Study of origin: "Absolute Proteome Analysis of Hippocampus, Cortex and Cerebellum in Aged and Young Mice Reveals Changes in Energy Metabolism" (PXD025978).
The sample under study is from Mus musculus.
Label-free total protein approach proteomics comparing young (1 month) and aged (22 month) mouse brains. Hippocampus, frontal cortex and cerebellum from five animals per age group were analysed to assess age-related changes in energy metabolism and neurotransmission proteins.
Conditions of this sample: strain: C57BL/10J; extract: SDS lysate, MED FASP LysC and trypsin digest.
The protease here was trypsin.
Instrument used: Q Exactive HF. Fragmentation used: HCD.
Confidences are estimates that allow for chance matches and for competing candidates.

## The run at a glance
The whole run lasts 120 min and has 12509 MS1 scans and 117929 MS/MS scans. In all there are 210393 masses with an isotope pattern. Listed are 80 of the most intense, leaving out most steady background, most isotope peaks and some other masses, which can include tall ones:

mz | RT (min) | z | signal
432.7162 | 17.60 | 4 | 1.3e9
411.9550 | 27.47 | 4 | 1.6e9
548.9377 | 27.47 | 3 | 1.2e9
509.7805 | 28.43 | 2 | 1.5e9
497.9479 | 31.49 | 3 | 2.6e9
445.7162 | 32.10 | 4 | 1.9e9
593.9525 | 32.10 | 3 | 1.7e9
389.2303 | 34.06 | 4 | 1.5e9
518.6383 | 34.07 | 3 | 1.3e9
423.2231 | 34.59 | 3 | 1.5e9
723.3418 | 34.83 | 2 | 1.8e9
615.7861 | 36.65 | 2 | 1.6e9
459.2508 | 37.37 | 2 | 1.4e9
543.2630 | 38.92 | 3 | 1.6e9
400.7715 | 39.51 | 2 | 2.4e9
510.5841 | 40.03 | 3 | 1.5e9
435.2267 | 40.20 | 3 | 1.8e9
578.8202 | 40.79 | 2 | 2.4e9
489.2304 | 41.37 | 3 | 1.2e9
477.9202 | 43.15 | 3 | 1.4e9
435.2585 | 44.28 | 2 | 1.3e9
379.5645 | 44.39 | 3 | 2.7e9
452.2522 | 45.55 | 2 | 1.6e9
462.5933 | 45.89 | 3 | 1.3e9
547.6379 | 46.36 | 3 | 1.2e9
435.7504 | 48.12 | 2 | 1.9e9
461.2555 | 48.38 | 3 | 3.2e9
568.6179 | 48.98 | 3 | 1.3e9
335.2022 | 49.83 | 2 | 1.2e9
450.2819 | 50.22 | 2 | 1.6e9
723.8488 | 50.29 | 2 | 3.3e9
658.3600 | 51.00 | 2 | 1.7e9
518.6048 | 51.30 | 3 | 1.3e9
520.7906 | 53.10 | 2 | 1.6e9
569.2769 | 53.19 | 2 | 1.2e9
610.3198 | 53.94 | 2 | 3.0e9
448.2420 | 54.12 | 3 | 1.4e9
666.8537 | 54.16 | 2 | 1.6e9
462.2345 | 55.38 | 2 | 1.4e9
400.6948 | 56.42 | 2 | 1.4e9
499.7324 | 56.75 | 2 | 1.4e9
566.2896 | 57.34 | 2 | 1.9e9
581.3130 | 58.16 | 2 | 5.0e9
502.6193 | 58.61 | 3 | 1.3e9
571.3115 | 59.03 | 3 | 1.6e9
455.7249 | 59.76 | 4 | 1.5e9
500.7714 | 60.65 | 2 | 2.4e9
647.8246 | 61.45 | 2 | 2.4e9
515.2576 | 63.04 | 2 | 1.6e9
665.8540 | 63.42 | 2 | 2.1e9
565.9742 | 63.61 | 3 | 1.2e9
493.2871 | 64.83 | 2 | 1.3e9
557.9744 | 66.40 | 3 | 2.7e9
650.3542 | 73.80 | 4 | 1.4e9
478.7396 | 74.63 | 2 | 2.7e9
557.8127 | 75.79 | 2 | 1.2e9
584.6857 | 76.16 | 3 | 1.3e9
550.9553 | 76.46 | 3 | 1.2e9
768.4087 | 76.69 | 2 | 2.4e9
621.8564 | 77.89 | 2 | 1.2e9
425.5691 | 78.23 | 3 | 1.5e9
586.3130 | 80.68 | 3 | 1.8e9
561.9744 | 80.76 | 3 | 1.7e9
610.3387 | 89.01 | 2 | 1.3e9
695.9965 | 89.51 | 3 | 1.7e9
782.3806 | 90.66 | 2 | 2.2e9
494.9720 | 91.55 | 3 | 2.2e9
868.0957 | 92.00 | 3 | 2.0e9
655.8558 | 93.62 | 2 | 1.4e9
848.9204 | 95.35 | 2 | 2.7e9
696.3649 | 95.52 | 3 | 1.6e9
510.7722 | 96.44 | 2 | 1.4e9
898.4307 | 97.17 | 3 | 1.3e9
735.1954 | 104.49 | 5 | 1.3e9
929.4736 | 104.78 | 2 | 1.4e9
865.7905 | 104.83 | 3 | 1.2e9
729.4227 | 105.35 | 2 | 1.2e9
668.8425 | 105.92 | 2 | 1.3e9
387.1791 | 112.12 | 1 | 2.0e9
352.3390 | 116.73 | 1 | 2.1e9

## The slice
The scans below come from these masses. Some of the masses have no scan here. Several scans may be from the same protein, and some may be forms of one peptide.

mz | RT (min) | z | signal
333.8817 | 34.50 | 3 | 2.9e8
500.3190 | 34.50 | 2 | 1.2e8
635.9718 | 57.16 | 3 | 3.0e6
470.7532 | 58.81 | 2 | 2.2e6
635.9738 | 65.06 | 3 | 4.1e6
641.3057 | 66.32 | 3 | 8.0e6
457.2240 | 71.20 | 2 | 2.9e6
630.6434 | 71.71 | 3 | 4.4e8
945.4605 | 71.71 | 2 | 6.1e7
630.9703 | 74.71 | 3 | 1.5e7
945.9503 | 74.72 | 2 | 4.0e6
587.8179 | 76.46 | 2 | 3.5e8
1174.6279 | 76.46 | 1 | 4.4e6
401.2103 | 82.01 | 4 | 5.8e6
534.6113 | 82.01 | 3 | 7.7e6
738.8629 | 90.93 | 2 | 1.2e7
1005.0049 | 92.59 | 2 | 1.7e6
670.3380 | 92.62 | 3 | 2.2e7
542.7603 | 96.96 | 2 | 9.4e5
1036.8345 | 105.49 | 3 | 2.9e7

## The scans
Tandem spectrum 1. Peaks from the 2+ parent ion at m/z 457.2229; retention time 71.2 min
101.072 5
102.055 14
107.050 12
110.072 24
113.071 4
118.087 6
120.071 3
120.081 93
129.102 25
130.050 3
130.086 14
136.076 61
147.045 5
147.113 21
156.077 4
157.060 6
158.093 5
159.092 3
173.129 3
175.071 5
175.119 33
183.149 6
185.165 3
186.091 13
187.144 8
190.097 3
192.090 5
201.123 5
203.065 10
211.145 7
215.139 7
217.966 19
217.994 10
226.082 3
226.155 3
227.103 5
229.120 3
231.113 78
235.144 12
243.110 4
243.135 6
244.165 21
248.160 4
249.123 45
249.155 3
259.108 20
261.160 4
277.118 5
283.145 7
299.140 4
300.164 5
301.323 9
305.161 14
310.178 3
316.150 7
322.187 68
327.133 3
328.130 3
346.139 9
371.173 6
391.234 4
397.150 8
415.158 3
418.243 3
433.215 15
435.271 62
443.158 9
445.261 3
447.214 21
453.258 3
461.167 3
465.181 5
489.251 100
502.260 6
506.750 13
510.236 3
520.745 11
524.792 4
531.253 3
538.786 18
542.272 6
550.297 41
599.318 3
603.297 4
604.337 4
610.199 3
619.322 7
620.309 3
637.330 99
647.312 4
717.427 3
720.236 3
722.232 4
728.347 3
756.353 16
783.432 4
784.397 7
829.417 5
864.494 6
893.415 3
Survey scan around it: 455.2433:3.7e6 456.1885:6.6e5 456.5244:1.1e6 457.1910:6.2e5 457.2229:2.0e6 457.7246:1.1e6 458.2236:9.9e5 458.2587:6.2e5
Peak annotations:
y1: 175.119
y2: 322.187
y3: 435.271
y4: 550.297
y5: 637.330
y6: 784.397
b2: 277.118
y1-NH3: 158.093
y2-NH3: 305.161
y3-NH3: 418.243
y5-H2O: 619.322
y5-NH3: 620.309
b2-H2O: 259.108
b3-H2O: 346.139
b4-H2O: 461.167
a1: 102.055
a2: 249.123
internal SD-CO: 175.071
internal DI-CO: 201.123
internal SD: 203.065
internal DI: 229.120
internal IF: 261.160
internal SDI: 316.150
imm. F: 120.081
Top candidate: EFSDIFR (confident)
Source protein: Vesicle-fusing ATPase (Nsf, P46460)

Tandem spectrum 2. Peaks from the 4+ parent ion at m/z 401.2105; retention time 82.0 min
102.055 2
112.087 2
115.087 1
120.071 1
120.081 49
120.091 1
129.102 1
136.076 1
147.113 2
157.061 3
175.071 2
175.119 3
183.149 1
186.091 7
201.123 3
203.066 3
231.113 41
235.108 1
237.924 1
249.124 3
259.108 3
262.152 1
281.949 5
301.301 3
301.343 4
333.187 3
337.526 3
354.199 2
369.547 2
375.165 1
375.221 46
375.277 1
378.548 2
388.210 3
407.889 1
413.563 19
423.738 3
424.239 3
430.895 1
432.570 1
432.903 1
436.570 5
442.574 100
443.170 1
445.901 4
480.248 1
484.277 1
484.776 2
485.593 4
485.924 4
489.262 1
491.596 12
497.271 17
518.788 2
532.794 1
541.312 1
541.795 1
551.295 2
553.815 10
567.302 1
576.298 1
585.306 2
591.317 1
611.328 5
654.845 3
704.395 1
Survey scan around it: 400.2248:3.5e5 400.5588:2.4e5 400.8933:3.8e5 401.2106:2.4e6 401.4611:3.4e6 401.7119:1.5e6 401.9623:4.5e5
Peak annotations:
y1: 175.119
y2: 262.152
y3: 333.187
y5: 551.295
y6²⁺: 354.199
y8³⁺: 337.526
y9³⁺: 375.221
y10³⁺: 413.563
y11³⁺: 442.574
y12³⁺: 491.596
y7-NH3²⁺: 423.738
y8-NH3²⁺: 497.271
y9-NH3²⁺: 553.815
y10-NH3²⁺: 611.328
y11-NH3²⁺: 654.845
b2-H2O: 259.108
a1: 102.055
a2: 249.124
internal SD-CO: 175.071
internal SD: 203.066
internal FS: 235.108
imm. R-NH3: 112.087
imm. F: 120.081
y7-NH3²⁺ isotope: 424.239
Top candidate: EFSDIFRRAFASR (confident)
Source protein: Vesicle-fusing ATPase (Nsf, P46460)

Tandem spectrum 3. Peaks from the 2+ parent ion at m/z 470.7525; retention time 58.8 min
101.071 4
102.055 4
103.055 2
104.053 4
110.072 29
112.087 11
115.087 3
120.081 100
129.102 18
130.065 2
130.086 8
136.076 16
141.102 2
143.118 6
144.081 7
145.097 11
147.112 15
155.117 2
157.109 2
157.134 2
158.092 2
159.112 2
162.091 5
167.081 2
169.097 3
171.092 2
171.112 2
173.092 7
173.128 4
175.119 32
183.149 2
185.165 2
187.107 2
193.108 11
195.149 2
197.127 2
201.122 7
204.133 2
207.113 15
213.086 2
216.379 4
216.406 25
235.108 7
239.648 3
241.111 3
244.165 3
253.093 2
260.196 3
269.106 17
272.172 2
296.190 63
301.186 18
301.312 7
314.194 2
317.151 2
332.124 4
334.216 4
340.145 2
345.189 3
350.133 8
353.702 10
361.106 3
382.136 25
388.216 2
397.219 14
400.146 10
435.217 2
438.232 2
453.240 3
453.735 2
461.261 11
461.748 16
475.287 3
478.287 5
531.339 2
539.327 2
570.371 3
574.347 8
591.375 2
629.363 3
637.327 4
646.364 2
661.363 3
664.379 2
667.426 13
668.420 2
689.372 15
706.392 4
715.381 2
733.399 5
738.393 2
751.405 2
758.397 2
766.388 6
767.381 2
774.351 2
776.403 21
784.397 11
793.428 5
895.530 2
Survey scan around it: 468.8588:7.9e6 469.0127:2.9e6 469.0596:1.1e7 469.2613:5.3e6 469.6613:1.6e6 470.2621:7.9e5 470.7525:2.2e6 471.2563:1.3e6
Peak annotations:
y1: 175.119
y3: 478.287
y4: 591.375
y4²⁺: 296.190
y5: 706.392
y5²⁺: 353.702
y6: 793.428
y6²⁺: 397.219
b2: 235.108
b3: 350.133
b6: 766.388
y1-H2O: 157.109
y1-NH3: 158.092
y2-NH3: 314.194
y3-NH3: 461.261
y4-NH3: 574.347
y5-NH3: 689.372
y5-NH3²⁺: 345.189
y6-NH3: 776.403
y6-H2O²⁺: 388.216
b3-H2O: 332.124
a2: 207.113
a6: 738.393
p-H2O²⁺: 461.748
imm. R-NH3: 112.087
imm. F: 120.081
Top candidate: FSDIFRR (confident)
Source protein: Vesicle-fusing ATPase (Nsf, P46460)

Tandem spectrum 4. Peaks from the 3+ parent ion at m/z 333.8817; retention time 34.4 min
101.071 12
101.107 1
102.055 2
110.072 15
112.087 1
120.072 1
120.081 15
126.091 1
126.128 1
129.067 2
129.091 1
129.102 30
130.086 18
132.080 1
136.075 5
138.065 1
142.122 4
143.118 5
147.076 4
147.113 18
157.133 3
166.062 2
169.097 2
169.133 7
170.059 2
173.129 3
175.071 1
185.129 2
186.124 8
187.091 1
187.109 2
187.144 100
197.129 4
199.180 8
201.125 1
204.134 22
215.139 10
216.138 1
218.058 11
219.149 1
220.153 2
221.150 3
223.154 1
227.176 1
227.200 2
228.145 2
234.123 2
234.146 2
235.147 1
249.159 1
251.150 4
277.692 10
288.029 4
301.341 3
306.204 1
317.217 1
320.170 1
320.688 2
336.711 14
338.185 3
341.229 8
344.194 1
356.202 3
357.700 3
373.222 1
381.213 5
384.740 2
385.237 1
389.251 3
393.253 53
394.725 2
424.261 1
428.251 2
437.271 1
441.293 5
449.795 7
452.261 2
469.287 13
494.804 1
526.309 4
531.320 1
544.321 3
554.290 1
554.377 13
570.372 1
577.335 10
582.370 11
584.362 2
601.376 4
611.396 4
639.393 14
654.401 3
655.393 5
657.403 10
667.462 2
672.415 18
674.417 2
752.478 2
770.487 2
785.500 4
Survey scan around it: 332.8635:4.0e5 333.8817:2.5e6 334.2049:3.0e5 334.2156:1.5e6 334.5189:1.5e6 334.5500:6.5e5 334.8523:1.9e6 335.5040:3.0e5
Peak annotations:
y1: 147.113
y2: 204.134
y3: 317.217
y5: 601.376
y6: 672.415
y6²⁺: 336.711
y7: 785.500
y7²⁺: 393.253
y8²⁺: 449.795
b2: 215.139
y1-H2O: 129.102
y1-NH3: 130.086
y2-H2O: 186.124
y2-NH3: 187.109
y4-NH3: 428.251
y6-NH3: 655.393
y7-NH3²⁺: 384.740
b2-H2O: 197.129
a2: 187.144
internal LA-CO: 157.133
internal LA: 185.129
internal LL-CO: 199.180
internal LL: 227.176
internal AR: 228.145
internal LAR: 341.229
internal ARQ: 356.202
internal LARQ: 469.287
imm. Q: 101.071
imm. K: 101.107
imm. R-NH3: 112.087
Top candidate: TLLARQIGK (confident)
Source protein: Vesicle-fusing ATPase (Nsf, P46460)

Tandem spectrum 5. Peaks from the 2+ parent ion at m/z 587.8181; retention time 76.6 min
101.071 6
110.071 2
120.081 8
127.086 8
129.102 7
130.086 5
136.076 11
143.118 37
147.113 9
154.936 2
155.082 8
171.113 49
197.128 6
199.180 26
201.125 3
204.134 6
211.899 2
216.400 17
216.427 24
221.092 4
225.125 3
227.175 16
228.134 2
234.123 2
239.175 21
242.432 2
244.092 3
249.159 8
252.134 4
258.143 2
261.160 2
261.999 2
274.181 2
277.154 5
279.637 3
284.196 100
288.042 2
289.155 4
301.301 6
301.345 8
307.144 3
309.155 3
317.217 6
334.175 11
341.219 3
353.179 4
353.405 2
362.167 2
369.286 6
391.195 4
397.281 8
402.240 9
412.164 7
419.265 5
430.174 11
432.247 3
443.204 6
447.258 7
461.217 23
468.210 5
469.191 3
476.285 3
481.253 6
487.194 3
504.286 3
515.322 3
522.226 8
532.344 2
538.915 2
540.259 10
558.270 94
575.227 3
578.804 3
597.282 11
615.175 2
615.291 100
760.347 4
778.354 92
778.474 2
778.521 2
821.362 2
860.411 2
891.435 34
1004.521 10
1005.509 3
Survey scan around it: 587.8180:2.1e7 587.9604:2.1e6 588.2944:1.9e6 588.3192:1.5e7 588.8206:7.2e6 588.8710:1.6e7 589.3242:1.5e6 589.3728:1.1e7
Peak annotations:
y1: 147.113
y2: 204.134
y3: 307.144
y5: 461.217
y6: 558.270
y6²⁺: 279.637
y7: 615.291
y8: 778.354
y9: 891.435
y10: 1004.521
b2: 171.113
b3: 284.196
b4: 397.281
y1-H2O: 129.102
y1-NH3: 130.086
a2: 143.118
a4: 369.286
internal GP-CO: 127.086
internal GP: 155.082
internal IL-CO: 199.180
internal YG: 221.092
internal IL: 227.175
internal LY-CO: 249.159
internal GPP: 252.134
internal LY: 277.154
internal GPPG: 309.155
internal LYG: 334.175
internal PPGCG: 412.164
internal LLYG: 447.258
imm. Y: 136.076
Top candidate: GILLYGPPGCGK (confident)
Source protein: Vesicle-fusing ATPase (Nsf, P46460)

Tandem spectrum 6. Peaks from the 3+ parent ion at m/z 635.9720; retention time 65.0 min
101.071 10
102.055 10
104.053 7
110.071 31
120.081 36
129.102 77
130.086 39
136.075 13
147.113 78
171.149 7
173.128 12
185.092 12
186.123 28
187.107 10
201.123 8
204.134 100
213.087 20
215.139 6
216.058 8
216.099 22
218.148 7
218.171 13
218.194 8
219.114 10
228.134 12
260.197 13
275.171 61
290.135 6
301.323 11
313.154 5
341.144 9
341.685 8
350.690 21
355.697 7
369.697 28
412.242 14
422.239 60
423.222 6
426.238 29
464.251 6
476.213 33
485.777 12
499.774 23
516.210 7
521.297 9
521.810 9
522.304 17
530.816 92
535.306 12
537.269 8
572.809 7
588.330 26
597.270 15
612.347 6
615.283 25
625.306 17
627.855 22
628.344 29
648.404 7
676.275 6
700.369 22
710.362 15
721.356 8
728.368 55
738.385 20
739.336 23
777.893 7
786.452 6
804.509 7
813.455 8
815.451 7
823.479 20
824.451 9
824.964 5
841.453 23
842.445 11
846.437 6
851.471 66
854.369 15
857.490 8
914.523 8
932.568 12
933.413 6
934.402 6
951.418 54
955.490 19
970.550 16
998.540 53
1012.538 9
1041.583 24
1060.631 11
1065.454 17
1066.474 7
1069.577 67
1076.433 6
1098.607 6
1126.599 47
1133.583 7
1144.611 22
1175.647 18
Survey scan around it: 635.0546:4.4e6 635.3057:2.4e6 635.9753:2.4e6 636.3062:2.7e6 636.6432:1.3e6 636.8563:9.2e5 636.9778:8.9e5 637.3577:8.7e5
Peak annotations:
y1: 147.113
y3: 423.222
y4: 537.269
y5: 739.336
y6: 854.369
y7: 951.418
y7²⁺: 476.213
y8: 1065.454
b5: 615.283
b6: 728.368
b7: 841.453
b8: 955.490
y1-H2O: 129.102
y1-NH3: 130.086
y7-H2O: 933.413
y7-NH3: 934.402
b5-H2O: 597.270
b6-H2O: 710.362
a1: 102.055
a2: 216.099
a6: 700.369
a7: 813.455
internal PDW(ox)NF: 676.275
imm. Q: 101.071
imm. F: 120.081
Top candidate: ENRQSIINPDW(ox)NFEK (probable)
Source protein: Vesicle-fusing ATPase (Nsf, P46460)

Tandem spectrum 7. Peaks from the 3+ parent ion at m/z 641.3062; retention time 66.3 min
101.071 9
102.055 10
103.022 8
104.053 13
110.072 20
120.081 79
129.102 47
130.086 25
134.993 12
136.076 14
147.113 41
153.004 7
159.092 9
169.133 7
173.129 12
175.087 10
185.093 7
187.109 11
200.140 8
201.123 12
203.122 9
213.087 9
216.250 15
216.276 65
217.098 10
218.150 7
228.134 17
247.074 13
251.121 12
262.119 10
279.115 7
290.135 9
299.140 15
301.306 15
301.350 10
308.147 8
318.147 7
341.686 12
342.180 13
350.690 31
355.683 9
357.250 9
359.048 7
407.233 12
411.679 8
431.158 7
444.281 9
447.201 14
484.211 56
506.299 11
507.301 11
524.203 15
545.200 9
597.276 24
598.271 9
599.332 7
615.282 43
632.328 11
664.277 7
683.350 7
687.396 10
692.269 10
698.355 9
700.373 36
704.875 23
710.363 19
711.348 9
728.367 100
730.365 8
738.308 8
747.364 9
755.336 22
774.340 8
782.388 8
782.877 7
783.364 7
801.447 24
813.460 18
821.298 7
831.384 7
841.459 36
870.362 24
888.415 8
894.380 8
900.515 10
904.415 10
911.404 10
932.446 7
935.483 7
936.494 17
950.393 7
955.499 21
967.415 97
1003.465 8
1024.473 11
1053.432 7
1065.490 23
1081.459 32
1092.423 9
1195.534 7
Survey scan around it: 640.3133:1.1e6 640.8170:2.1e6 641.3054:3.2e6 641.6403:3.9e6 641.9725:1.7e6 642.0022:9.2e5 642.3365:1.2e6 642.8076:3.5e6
Compared with scan 6, this peptide measures about 16.00 Da heavier. The peaks in common include that scan's b5, b6, b7, b8 and y1. Shifted by that mass, divided by the ion's charge: scan 6's y5 to 755.336, y6 to 870.362, y7 to 967.415, y7²⁺ to 484.211, y8 to 1081.459.
Peak annotations:
y1: 147.113
y5: 755.336
y6: 870.362
y7: 967.415
y7²⁺: 484.211
y8: 1081.459
b5: 615.282
b5²⁺: 308.147
b6: 728.367
b7: 841.459
b8: 955.499
y1-H2O: 129.102
y1-NH3: 130.086
y5-NH3: 738.308
y7-NH3: 950.393
b5-H2O: 597.276
b5-H2O²⁺: 299.140
b6-H2O: 710.363
b6-NH3: 711.348
b6-H2O²⁺: 355.683
a1: 102.055
a6: 700.373
a7: 813.460
internal SI-CO: 173.129
internal PD-CO: 185.093
internal IN-CO: 200.140
internal SI: 201.123
internal PD: 213.087
internal IN: 228.134
internal NF: 262.119
internal PDW(diox): 431.158
internal NPDW(diox): 545.200
internal PDW(diox)NF: 692.269
imm. Q: 101.071
imm. F: 120.081
imm. W: 159.092
Top candidate: ENRQSIINPDW(diox)NFEK (possible)
Source protein: Vesicle-fusing ATPase (Nsf, P46460), if the peptide is right

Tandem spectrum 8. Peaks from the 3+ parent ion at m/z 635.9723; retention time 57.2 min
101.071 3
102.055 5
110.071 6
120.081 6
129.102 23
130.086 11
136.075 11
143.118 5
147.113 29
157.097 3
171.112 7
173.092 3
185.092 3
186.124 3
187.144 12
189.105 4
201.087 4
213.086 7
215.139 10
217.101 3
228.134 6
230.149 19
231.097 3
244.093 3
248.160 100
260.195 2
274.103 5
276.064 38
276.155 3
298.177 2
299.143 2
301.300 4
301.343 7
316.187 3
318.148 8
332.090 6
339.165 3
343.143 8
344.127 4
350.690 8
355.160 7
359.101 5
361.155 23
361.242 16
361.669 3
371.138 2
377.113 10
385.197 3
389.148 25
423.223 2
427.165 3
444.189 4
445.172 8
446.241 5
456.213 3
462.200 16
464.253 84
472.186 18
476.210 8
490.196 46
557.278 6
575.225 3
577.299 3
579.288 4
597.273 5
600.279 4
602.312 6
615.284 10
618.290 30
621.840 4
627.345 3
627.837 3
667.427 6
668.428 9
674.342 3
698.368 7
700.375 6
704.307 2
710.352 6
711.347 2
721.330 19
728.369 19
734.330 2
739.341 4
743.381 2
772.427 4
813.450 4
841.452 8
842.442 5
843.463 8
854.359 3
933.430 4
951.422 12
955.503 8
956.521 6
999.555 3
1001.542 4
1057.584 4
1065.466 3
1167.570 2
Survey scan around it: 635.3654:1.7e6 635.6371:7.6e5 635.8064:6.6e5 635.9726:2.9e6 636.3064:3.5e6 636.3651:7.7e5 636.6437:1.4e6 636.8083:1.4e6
The same precursor as scan 6, but 8 min earlier. The peaks in common include scan 6's b8, y1, y3, y5, y6, y7, y7²⁺ and y8.
Peak annotations:
y1: 147.113
y2: 276.155
y3: 423.223
y5: 739.341
y6: 854.359
y7: 951.422
y7²⁺: 476.210
y8: 1065.466
b2: 244.093
b5: 615.284
b6: 728.369
b7: 841.452
b8: 955.503
b10: 1167.570
y1-H2O: 129.102
y1-NH3: 130.086
y5-H2O: 721.330
b5-H2O: 597.273
b5-H2O²⁺: 299.143
b6-H2O: 710.352
b6-NH3: 711.347
a1: 102.055
a6: 700.375
imm. Q: 101.071
imm. F: 120.081
Top candidate: ENRQSIINPDW(ox)NFEK (likely)
Source protein: Vesicle-fusing ATPase (Nsf, P46460), if the peptide is right

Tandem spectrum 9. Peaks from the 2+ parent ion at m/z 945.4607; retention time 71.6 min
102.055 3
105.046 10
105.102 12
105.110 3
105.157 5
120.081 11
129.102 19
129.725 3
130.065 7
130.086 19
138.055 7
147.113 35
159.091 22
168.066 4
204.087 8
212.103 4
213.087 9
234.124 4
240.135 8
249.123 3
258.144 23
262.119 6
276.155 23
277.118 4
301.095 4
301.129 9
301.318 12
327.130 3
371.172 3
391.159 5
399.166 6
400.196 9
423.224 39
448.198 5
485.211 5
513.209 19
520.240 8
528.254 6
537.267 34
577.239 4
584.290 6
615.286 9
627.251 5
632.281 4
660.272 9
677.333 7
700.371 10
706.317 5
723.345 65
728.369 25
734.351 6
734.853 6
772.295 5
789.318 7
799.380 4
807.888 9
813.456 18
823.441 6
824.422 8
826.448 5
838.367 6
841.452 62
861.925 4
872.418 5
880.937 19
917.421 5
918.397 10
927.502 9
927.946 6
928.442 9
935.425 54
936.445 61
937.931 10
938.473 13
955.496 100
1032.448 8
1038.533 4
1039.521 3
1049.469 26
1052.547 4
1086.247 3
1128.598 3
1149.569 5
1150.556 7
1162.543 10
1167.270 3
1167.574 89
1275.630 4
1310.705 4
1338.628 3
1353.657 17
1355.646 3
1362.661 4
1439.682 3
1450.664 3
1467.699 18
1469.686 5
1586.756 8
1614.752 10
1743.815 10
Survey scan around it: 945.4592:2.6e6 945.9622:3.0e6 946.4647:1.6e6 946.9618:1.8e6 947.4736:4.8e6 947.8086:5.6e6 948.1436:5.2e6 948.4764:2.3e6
Against scan 6, this peptide measures about 15.99 Da lighter. Recurring here: scan 6's b5, b6, b7, b8, y1, y3 and y4. Moved by the same mass: scan 6's y5 to 723.345, y6 to 838.367, y7 to 935.425, y8 to 1049.469.
Peak annotations:
y1: 147.113
y2: 276.155
y3: 423.224
y4: 537.267
y5: 723.345
y6: 838.367
y7: 935.425
y8: 1049.469
y9: 1162.543
y10: 1275.630
y11: 1362.661
y14²⁺: 880.937
b3: 400.196
b4: 528.254
b5: 615.286
b6: 728.369
b7: 841.452
b8: 955.496
b9: 1052.547
b10: 1167.574
b10²⁺: 584.290
b11: 1353.657
b11²⁺: 677.333
b12: 1467.699
b12²⁺: 734.351
b13: 1614.752
b13²⁺: 807.888
b14: 1743.815
y1-H2O: 129.102
y1-NH3: 130.086
y2-H2O: 258.144
y4-NH3: 520.240
y5-NH3: 706.317
y7-H2O: 917.421
y7-NH3: 918.397
y8-NH3: 1032.448
b7-H2O: 823.441
b7-NH3: 824.422
b8-NH3: 938.473
b10-H2O: 1149.569
b10-NH3: 1150.556
b12-NH3: 1450.664
b13-NH3²⁺: 799.380
a1: 102.055
a6: 700.371
a7: 813.456
a8: 927.502
p-H2O²⁺: 936.445
internal NP: 212.103
internal PD: 213.087
internal NF-CO: 234.124
internal FE-CO: 249.123
internal NF: 262.119
internal FE: 277.118
internal WN: 301.129
internal NPD: 327.130
internal NFE: 391.159
internal PDW: 399.166
internal WNF: 448.198
internal NPDW: 513.209
internal WNFE: 577.239
internal PDWNFE: 789.318
imm. F: 120.081
imm. W: 159.091
b12²⁺ isotope: 734.853
Top candidate: ENRQSIINPDWNFEK (confident)
Source protein: Vesicle-fusing ATPase (Nsf, P46460)

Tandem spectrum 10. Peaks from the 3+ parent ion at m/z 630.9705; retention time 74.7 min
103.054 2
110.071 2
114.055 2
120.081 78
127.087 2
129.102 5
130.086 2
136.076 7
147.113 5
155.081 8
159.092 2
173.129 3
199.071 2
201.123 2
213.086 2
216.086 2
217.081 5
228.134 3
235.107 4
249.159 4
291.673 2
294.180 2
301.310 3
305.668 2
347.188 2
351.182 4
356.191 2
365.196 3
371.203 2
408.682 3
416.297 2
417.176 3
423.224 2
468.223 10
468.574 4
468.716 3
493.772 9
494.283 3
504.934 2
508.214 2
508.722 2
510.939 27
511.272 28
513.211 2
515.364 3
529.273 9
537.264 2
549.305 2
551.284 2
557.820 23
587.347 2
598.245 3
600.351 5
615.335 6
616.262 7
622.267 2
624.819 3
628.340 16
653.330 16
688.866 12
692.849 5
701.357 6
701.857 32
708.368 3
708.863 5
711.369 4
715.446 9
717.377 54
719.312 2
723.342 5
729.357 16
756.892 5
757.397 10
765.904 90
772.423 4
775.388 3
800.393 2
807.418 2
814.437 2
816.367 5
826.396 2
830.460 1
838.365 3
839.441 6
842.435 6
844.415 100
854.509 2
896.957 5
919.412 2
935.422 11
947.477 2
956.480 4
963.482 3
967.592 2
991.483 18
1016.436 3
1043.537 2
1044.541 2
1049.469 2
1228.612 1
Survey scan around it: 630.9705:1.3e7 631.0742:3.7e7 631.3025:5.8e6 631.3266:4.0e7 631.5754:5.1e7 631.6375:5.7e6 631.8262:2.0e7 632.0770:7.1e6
Against scan 9, the neutral mass is about 0.98 Da heavier. Shared peaks include scan 9's y1, y3, y4, y5, y6, y7 and y8. Moved by the same mass: scan 9's b5 to 616.262, b6 to 729.357, b7 to 842.435, b8 to 956.480.
Peak annotations:
y1: 147.113
y3: 423.224
y4: 537.264
y5: 723.342
y6: 838.365
y7: 935.422
y7²⁺: 468.223
y8: 1049.469
b5: 616.262
b6: 729.357
b7: 842.435
b8: 956.480
y1-H2O: 129.102
y1-NH3: 130.086
a2: 217.081
a6: 701.357
a7: 814.437
imm. F: 120.081
imm. W: 159.092
Top candidate: EN(deam)RQSIINPDWNFEK (probable) or ENRQ(deam)SIINPDWNFEK (unlikely)
Source protein: Vesicle-fusing ATPase (Nsf, P46460)

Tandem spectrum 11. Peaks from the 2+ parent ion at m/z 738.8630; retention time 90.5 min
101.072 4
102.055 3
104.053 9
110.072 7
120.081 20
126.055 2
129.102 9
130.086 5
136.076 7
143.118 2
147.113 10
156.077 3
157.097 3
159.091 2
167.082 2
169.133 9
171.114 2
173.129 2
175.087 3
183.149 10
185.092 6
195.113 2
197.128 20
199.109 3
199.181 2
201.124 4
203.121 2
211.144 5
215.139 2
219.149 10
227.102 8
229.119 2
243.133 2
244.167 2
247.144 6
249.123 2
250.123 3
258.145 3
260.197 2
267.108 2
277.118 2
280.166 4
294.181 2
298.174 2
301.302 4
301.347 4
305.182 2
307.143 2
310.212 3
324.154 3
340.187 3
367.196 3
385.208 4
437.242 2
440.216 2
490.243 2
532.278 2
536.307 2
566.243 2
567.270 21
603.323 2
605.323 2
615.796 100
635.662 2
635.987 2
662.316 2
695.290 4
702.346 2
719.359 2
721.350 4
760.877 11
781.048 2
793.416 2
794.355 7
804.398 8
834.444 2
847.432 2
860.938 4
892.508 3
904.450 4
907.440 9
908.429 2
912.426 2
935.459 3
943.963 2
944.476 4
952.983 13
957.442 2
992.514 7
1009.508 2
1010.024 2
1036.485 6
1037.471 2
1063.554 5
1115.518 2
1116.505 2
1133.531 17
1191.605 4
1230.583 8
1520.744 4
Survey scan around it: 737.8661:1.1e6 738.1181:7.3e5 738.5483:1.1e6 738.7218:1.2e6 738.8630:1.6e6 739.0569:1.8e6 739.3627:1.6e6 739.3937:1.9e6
Peak annotations:
y1: 147.113
y2: 250.123
y3: 307.143
y5: 566.243
y6: 695.290
y7: 794.355
y8: 907.440
y9: 1036.485
y10: 1133.531
y10²⁺: 567.270
y11: 1230.583
y11²⁺: 615.796
b2: 247.144
y1-H2O: 129.102
y1-NH3: 130.086
y10-H2O: 1115.518
y10-NH3: 1116.505
a2: 219.149
internal PP: 195.113
internal PE-CO: 199.109
internal VE-CO: 201.124
internal EI-CO: 215.139
internal PE: 227.102
internal VE: 229.119
internal EI: 243.133
internal PPE: 324.154
internal PEI: 340.187
internal PPEI: 437.242
internal PPEIV: 536.307
imm. Q: 101.072
imm. E: 102.055
imm. M: 104.053
imm. F: 120.081
Top candidate: VFPPEIVEQMGCK (confident)
Source protein: Vesicle-fusing ATPase (Nsf, P46460)

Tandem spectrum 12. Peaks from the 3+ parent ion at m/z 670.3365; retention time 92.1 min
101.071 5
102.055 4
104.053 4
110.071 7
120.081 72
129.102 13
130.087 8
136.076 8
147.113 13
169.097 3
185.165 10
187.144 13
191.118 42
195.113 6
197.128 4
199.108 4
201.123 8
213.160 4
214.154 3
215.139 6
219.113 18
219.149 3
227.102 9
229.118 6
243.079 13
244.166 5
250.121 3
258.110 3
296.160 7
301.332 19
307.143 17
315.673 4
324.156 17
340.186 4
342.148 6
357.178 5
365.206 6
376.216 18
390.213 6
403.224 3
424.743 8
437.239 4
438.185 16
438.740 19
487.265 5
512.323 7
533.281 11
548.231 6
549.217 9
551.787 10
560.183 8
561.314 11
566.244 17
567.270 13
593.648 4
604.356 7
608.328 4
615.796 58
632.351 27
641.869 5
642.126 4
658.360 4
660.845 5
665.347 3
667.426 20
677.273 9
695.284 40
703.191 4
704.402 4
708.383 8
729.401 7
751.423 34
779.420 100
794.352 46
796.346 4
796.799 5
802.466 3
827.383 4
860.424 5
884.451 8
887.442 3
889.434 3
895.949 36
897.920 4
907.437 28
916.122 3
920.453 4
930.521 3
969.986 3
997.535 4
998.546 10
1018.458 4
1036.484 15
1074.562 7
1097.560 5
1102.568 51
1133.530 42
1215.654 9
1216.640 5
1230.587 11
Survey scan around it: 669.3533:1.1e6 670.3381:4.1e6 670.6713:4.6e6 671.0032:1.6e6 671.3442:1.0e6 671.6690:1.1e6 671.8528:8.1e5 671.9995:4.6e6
Relative to scan 11, this peptide measures about 532.28 Da heavier. Recurring here: scan 11's y6, y7, y8, y9, y10, y10²⁺, y11 and y11²⁺. Shifted by that mass: scan 11's b2 to 779.420 (b7 here).
Peak annotations:
y1: 147.113
y2: 250.121
y3: 307.143
y4: 438.185
y5: 566.244
y6: 695.284
y7: 794.352
y8: 907.437
y9: 1036.484
y10: 1133.530
y10²⁺: 567.270
y11: 1230.587
y11²⁺: 615.796
y15²⁺: 860.424
y16²⁺: 895.949
b2: 219.113
b5: 533.281
b6: 632.351
b7: 779.420
b7²⁺: 390.213
b8²⁺: 438.740
b9²⁺: 487.265
b10: 1102.568
b10²⁺: 551.787
b11: 1215.654
b11²⁺: 608.328
y1-H2O: 129.102
y1-NH3: 130.087
y5-NH3: 549.217
y6-H2O: 677.273
y8-H2O: 889.434
y9-H2O: 1018.458
y16-NH3²⁺: 887.442
a2: 191.118
a6: 604.356
a7: 751.423
internal IV-CO: 185.165
internal PP: 195.113
internal PE-CO: 199.108
internal VE-CO: 201.123
internal IV: 213.160
internal PE: 227.102
internal VE: 229.118
internal EQ: 258.110
internal PPE: 324.156
internal PEI: 340.186
internal VEQ: 357.178
internal PPEI: 437.239
internal PPEIVE: 665.347
imm. Q: 101.071
imm. E: 102.055
imm. M: 104.053
imm. F: 120.081
Top candidate: AFASRVFPPEIVEQMGCK (confident)
Source protein: Vesicle-fusing ATPase (Nsf, P46460)

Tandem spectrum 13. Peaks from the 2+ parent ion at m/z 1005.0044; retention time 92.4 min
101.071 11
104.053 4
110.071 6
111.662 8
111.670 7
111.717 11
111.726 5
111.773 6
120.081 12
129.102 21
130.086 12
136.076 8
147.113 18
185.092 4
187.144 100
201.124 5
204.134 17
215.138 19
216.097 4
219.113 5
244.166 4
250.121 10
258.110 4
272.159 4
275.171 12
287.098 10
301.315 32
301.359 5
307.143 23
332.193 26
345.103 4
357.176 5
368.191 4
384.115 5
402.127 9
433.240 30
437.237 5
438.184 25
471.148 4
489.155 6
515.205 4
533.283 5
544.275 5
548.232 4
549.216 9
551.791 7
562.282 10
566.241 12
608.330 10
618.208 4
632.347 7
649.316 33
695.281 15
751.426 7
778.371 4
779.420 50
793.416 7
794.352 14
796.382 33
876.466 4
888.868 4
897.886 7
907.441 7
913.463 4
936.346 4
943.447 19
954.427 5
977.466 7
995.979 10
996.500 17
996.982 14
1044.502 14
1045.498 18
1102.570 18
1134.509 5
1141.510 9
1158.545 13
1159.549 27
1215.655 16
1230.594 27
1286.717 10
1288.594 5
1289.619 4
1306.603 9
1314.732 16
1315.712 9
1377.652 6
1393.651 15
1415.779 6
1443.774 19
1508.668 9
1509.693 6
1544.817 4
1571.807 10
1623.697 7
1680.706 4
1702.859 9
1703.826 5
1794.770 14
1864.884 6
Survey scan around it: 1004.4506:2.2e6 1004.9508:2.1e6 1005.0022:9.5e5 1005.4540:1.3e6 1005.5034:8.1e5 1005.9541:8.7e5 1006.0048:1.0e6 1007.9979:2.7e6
Same neutral mass as scan 12, in a different charge state and at about the same time. The peaks in common include scan 12's y2, y3, y4, y5, y6, y7, y8 and y11.
Peak annotations:
y1: 147.113
y2: 250.121
y3: 307.143
y4: 438.184
y5: 566.241
y6: 695.281
y7: 794.352
y8: 907.441
y11: 1230.594
y12: 1377.652
b2: 219.113
b5: 533.283
b6: 632.347
b7: 779.420
b8: 876.466
b10: 1102.570
b10²⁺: 551.791
b11: 1215.655
b11²⁺: 608.330
b12: 1314.732
b13: 1443.774
b14: 1571.807
b15: 1702.859
y1-H2O: 129.102
y1-NH3: 130.086
y5-NH3: 549.216
a7: 751.426
a12: 1286.717
p-NH3²⁺: 996.500
internal VEQ: 357.176
internal PPEI: 437.237
imm. Q: 101.071
imm. M: 104.053
imm. F: 120.081
Top candidate: AFASRVFPPEIVEQMGCK (confident)
Source protein: Vesicle-fusing ATPase (Nsf, P46460)

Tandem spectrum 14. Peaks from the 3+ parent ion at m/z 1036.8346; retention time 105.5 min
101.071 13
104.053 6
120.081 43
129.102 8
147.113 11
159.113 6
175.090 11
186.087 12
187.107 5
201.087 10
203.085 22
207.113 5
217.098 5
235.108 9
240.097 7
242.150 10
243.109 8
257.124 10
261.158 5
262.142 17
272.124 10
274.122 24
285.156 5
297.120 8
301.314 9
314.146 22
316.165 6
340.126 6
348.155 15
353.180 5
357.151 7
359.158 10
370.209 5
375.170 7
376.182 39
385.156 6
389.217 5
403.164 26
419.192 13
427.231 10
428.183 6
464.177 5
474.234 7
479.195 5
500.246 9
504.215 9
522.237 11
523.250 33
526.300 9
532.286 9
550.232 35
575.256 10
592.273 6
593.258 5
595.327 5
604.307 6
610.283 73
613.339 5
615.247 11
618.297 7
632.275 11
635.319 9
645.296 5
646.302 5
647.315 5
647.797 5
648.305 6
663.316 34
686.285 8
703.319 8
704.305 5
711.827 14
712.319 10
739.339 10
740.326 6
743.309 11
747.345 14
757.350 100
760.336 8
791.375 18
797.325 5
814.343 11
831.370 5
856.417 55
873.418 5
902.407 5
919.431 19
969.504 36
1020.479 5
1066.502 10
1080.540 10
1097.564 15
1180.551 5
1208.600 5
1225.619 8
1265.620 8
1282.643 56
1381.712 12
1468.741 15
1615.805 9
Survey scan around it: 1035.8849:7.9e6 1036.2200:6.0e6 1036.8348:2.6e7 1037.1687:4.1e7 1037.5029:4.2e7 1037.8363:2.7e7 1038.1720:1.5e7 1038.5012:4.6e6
Peak annotations:
y1: 147.113
y2: 262.142
y3: 376.182
y4: 523.250
y5: 610.283
y6: 757.350
y7: 856.417
y8: 969.504
y9: 1097.564
y10: 1225.619
y11: 1282.643
y12: 1381.712
y13: 1468.741
y14: 1615.805
b2: 203.085
b3: 274.122
b4: 403.164
b5: 550.232
b6: 663.316
b7: 791.375
b8: 919.431
b9: 1066.502
b10: 1180.551
y1-H2O: 129.102
y3-NH3: 359.158
y5-H2O: 592.273
y5-NH3: 593.258
y6-H2O: 739.339
y6-NH3: 740.326
y9-NH3: 1080.540
y10-NH3: 1208.600
y10-H2O²⁺: 604.307
y11-NH3: 1265.620
b4-H2O: 385.156
b8-NH3: 902.407
a2: 175.090
a4: 375.170
a5: 522.237
a6: 635.319
internal SV-CO: 159.113
internal GQ: 186.087
internal SV: 187.107
internal AE: 201.087
internal FS-CO: 207.113
internal FS-H2O: 217.098
internal FS: 235.108
internal IQ: 242.150
internal NQ: 243.109
internal QQ: 257.124
internal FI: 261.158
internal AAE: 272.124
internal VGQ: 285.156
internal NQA: 314.146
internal AEF: 348.155
internal NNQ: 357.151
internal IQQ: 370.209
internal FIQ: 389.217
internal AAEF: 419.192
internal GQQL: 427.231
internal SFND: 464.177
imm. Q: 101.071
imm. M: 104.053
imm. F: 120.081
Top candidate: MAAEFIQQFNNQAFSVGQQLVFSFNDK (confident)
Source protein: Vesicle-fusing ATPase (Nsf, P46460)

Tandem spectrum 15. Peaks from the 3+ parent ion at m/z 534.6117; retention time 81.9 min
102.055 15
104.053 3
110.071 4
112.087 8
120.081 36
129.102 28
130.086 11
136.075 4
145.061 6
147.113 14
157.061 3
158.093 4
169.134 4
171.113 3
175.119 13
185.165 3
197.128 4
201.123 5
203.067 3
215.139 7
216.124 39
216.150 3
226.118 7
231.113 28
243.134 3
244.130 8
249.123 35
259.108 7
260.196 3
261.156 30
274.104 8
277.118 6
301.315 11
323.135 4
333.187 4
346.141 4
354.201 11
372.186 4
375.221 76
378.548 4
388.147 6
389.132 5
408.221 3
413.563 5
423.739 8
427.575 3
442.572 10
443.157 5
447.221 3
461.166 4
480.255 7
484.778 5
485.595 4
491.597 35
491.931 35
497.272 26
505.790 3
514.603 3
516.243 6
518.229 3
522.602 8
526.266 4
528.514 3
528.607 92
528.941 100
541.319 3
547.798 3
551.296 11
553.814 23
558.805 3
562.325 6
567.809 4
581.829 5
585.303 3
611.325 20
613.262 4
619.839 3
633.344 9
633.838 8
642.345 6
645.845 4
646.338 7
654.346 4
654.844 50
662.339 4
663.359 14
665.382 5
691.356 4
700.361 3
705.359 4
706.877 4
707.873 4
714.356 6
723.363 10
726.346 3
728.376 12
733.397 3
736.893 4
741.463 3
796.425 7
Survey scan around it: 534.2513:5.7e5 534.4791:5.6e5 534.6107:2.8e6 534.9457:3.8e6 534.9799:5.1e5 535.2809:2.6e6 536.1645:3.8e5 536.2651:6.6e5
The same neutral mass as scan 2, in a different charge state and at about the same time. Recurring here: scan 2's y1, y3, y5, y6²⁺, y10³⁺, y11³⁺ and y12³⁺.
Peak annotations:
y1: 175.119
y3: 333.187
y4: 480.255
y5: 551.296
y6²⁺: 354.201
y8²⁺: 505.790
y9²⁺: 562.325
y10²⁺: 619.839
y10³⁺: 413.563
y11²⁺: 663.359
y11³⁺: 442.572
y12²⁺: 736.893
y12³⁺: 491.597
b2: 277.118
b8²⁺: 526.266
b12²⁺: 714.356
y1-NH3: 158.093
y7-NH3²⁺: 423.739
y8-NH3²⁺: 497.272
y9-NH3²⁺: 553.814
y10-NH3²⁺: 611.325
y11-H2O²⁺: 654.346
y11-NH3²⁺: 654.844
y12-NH3²⁺: 728.376
b2-H2O: 259.108
b3-H2O: 346.141
b4-H2O: 461.166
b12-H2O²⁺: 705.359
a1: 102.055
a2: 249.123
p-H2O³⁺: 528.607
p-NH3³⁺: 528.941
internal SD: 203.067
imm. R-NH3: 112.087
imm. F: 120.081
y12³⁺ isotope: 491.931
Top candidate: EFSDIFRRAFASR (confident)
Source protein: Vesicle-fusing ATPase (Nsf, P46460)

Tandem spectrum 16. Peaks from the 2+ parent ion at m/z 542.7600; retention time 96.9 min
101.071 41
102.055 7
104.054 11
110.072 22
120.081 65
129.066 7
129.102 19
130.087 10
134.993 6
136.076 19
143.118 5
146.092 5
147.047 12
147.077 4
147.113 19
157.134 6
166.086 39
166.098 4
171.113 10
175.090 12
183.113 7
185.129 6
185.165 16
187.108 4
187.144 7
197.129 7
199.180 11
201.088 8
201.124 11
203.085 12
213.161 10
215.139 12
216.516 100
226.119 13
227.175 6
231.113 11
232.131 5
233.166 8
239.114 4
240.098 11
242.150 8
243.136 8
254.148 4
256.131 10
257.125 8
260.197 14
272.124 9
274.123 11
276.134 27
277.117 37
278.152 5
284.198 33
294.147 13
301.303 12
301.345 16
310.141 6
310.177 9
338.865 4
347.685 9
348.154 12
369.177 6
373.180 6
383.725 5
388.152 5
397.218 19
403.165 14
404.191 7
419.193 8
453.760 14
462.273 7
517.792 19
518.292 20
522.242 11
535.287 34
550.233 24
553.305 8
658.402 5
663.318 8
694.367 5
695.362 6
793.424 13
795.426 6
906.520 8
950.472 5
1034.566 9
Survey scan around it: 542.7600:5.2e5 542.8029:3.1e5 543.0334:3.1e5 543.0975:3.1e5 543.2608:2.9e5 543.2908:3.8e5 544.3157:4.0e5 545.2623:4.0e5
Relative to scan 14, the neutral mass is about 2023.98 Da lighter. Recurring here: scan 14's b2, b3, b4, b5 and b6.
Peak annotations:
y1: 166.086
y2: 294.147
y4: 535.287
b2: 203.085
b3: 274.123
b4: 403.165
b5: 550.233
b6: 663.318
y2-H2O: 276.134
y2-NH3: 277.117
y3-H2O: 404.191
a2: 175.090
a5: 522.242
internal AAE: 272.124
internal AEF: 348.154
internal AAEF: 419.193
imm. Q: 101.071
imm. E: 102.055
imm. M: 104.054
imm. F: 120.081
Top candidate: MAAEFIQQF (confident)
Source protein: Vesicle-fusing ATPase (Nsf, P46460)

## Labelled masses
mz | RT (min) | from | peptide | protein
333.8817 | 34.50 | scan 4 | TLLARQIGK | Nsf
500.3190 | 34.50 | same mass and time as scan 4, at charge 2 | TLLARQIGK | Nsf
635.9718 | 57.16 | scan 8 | ENRQSIINPDW(ox)NFEK (uncertain) | Nsf, if the peptide is right
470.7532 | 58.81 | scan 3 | FSDIFRR | Nsf
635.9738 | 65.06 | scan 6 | ENRQSIINPDW(ox)NFEK | Nsf
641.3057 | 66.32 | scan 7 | ENRQSIINPDW(diox)NFEK (uncertain) | Nsf, if the peptide is right
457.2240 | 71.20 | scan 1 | EFSDIFR | Nsf
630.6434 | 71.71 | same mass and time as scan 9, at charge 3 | ENRQSIINPDWNFEK | Nsf
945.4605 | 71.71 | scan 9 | ENRQSIINPDWNFEK | Nsf
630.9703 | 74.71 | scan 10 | EN(deam)RQSIINPDWNFEK (site uncertain) | Nsf
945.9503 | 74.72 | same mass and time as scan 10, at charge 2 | EN(deam)RQSIINPDWNFEK (site uncertain) | Nsf
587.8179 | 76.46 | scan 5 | GILLYGPPGCGK | Nsf
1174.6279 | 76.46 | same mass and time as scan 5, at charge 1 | GILLYGPPGCGK | Nsf
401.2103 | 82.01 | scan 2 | EFSDIFRRAFASR | Nsf
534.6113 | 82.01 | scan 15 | EFSDIFRRAFASR | Nsf
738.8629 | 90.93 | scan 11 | VFPPEIVEQMGCK | Nsf
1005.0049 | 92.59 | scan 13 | AFASRVFPPEIVEQMGCK | Nsf
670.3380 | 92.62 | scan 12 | AFASRVFPPEIVEQMGCK | Nsf
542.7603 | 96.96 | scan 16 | MAAEFIQQF | Nsf
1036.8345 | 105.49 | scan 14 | MAAEFIQQFNNQAFSVGQQLVFSFNDK | Nsf

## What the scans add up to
- Scans 1, 2, 3, 4, 5, 6, 9, 10, 11, 12, 13, 14, 15 and 16: 10 peptides of Vesicle-fusing ATPase (Nsf, P46460). These scans cover residues 117-143, 203-217, 226-251 and 255-275 of its 744 residues. Scans 7 and 8 may belong here too.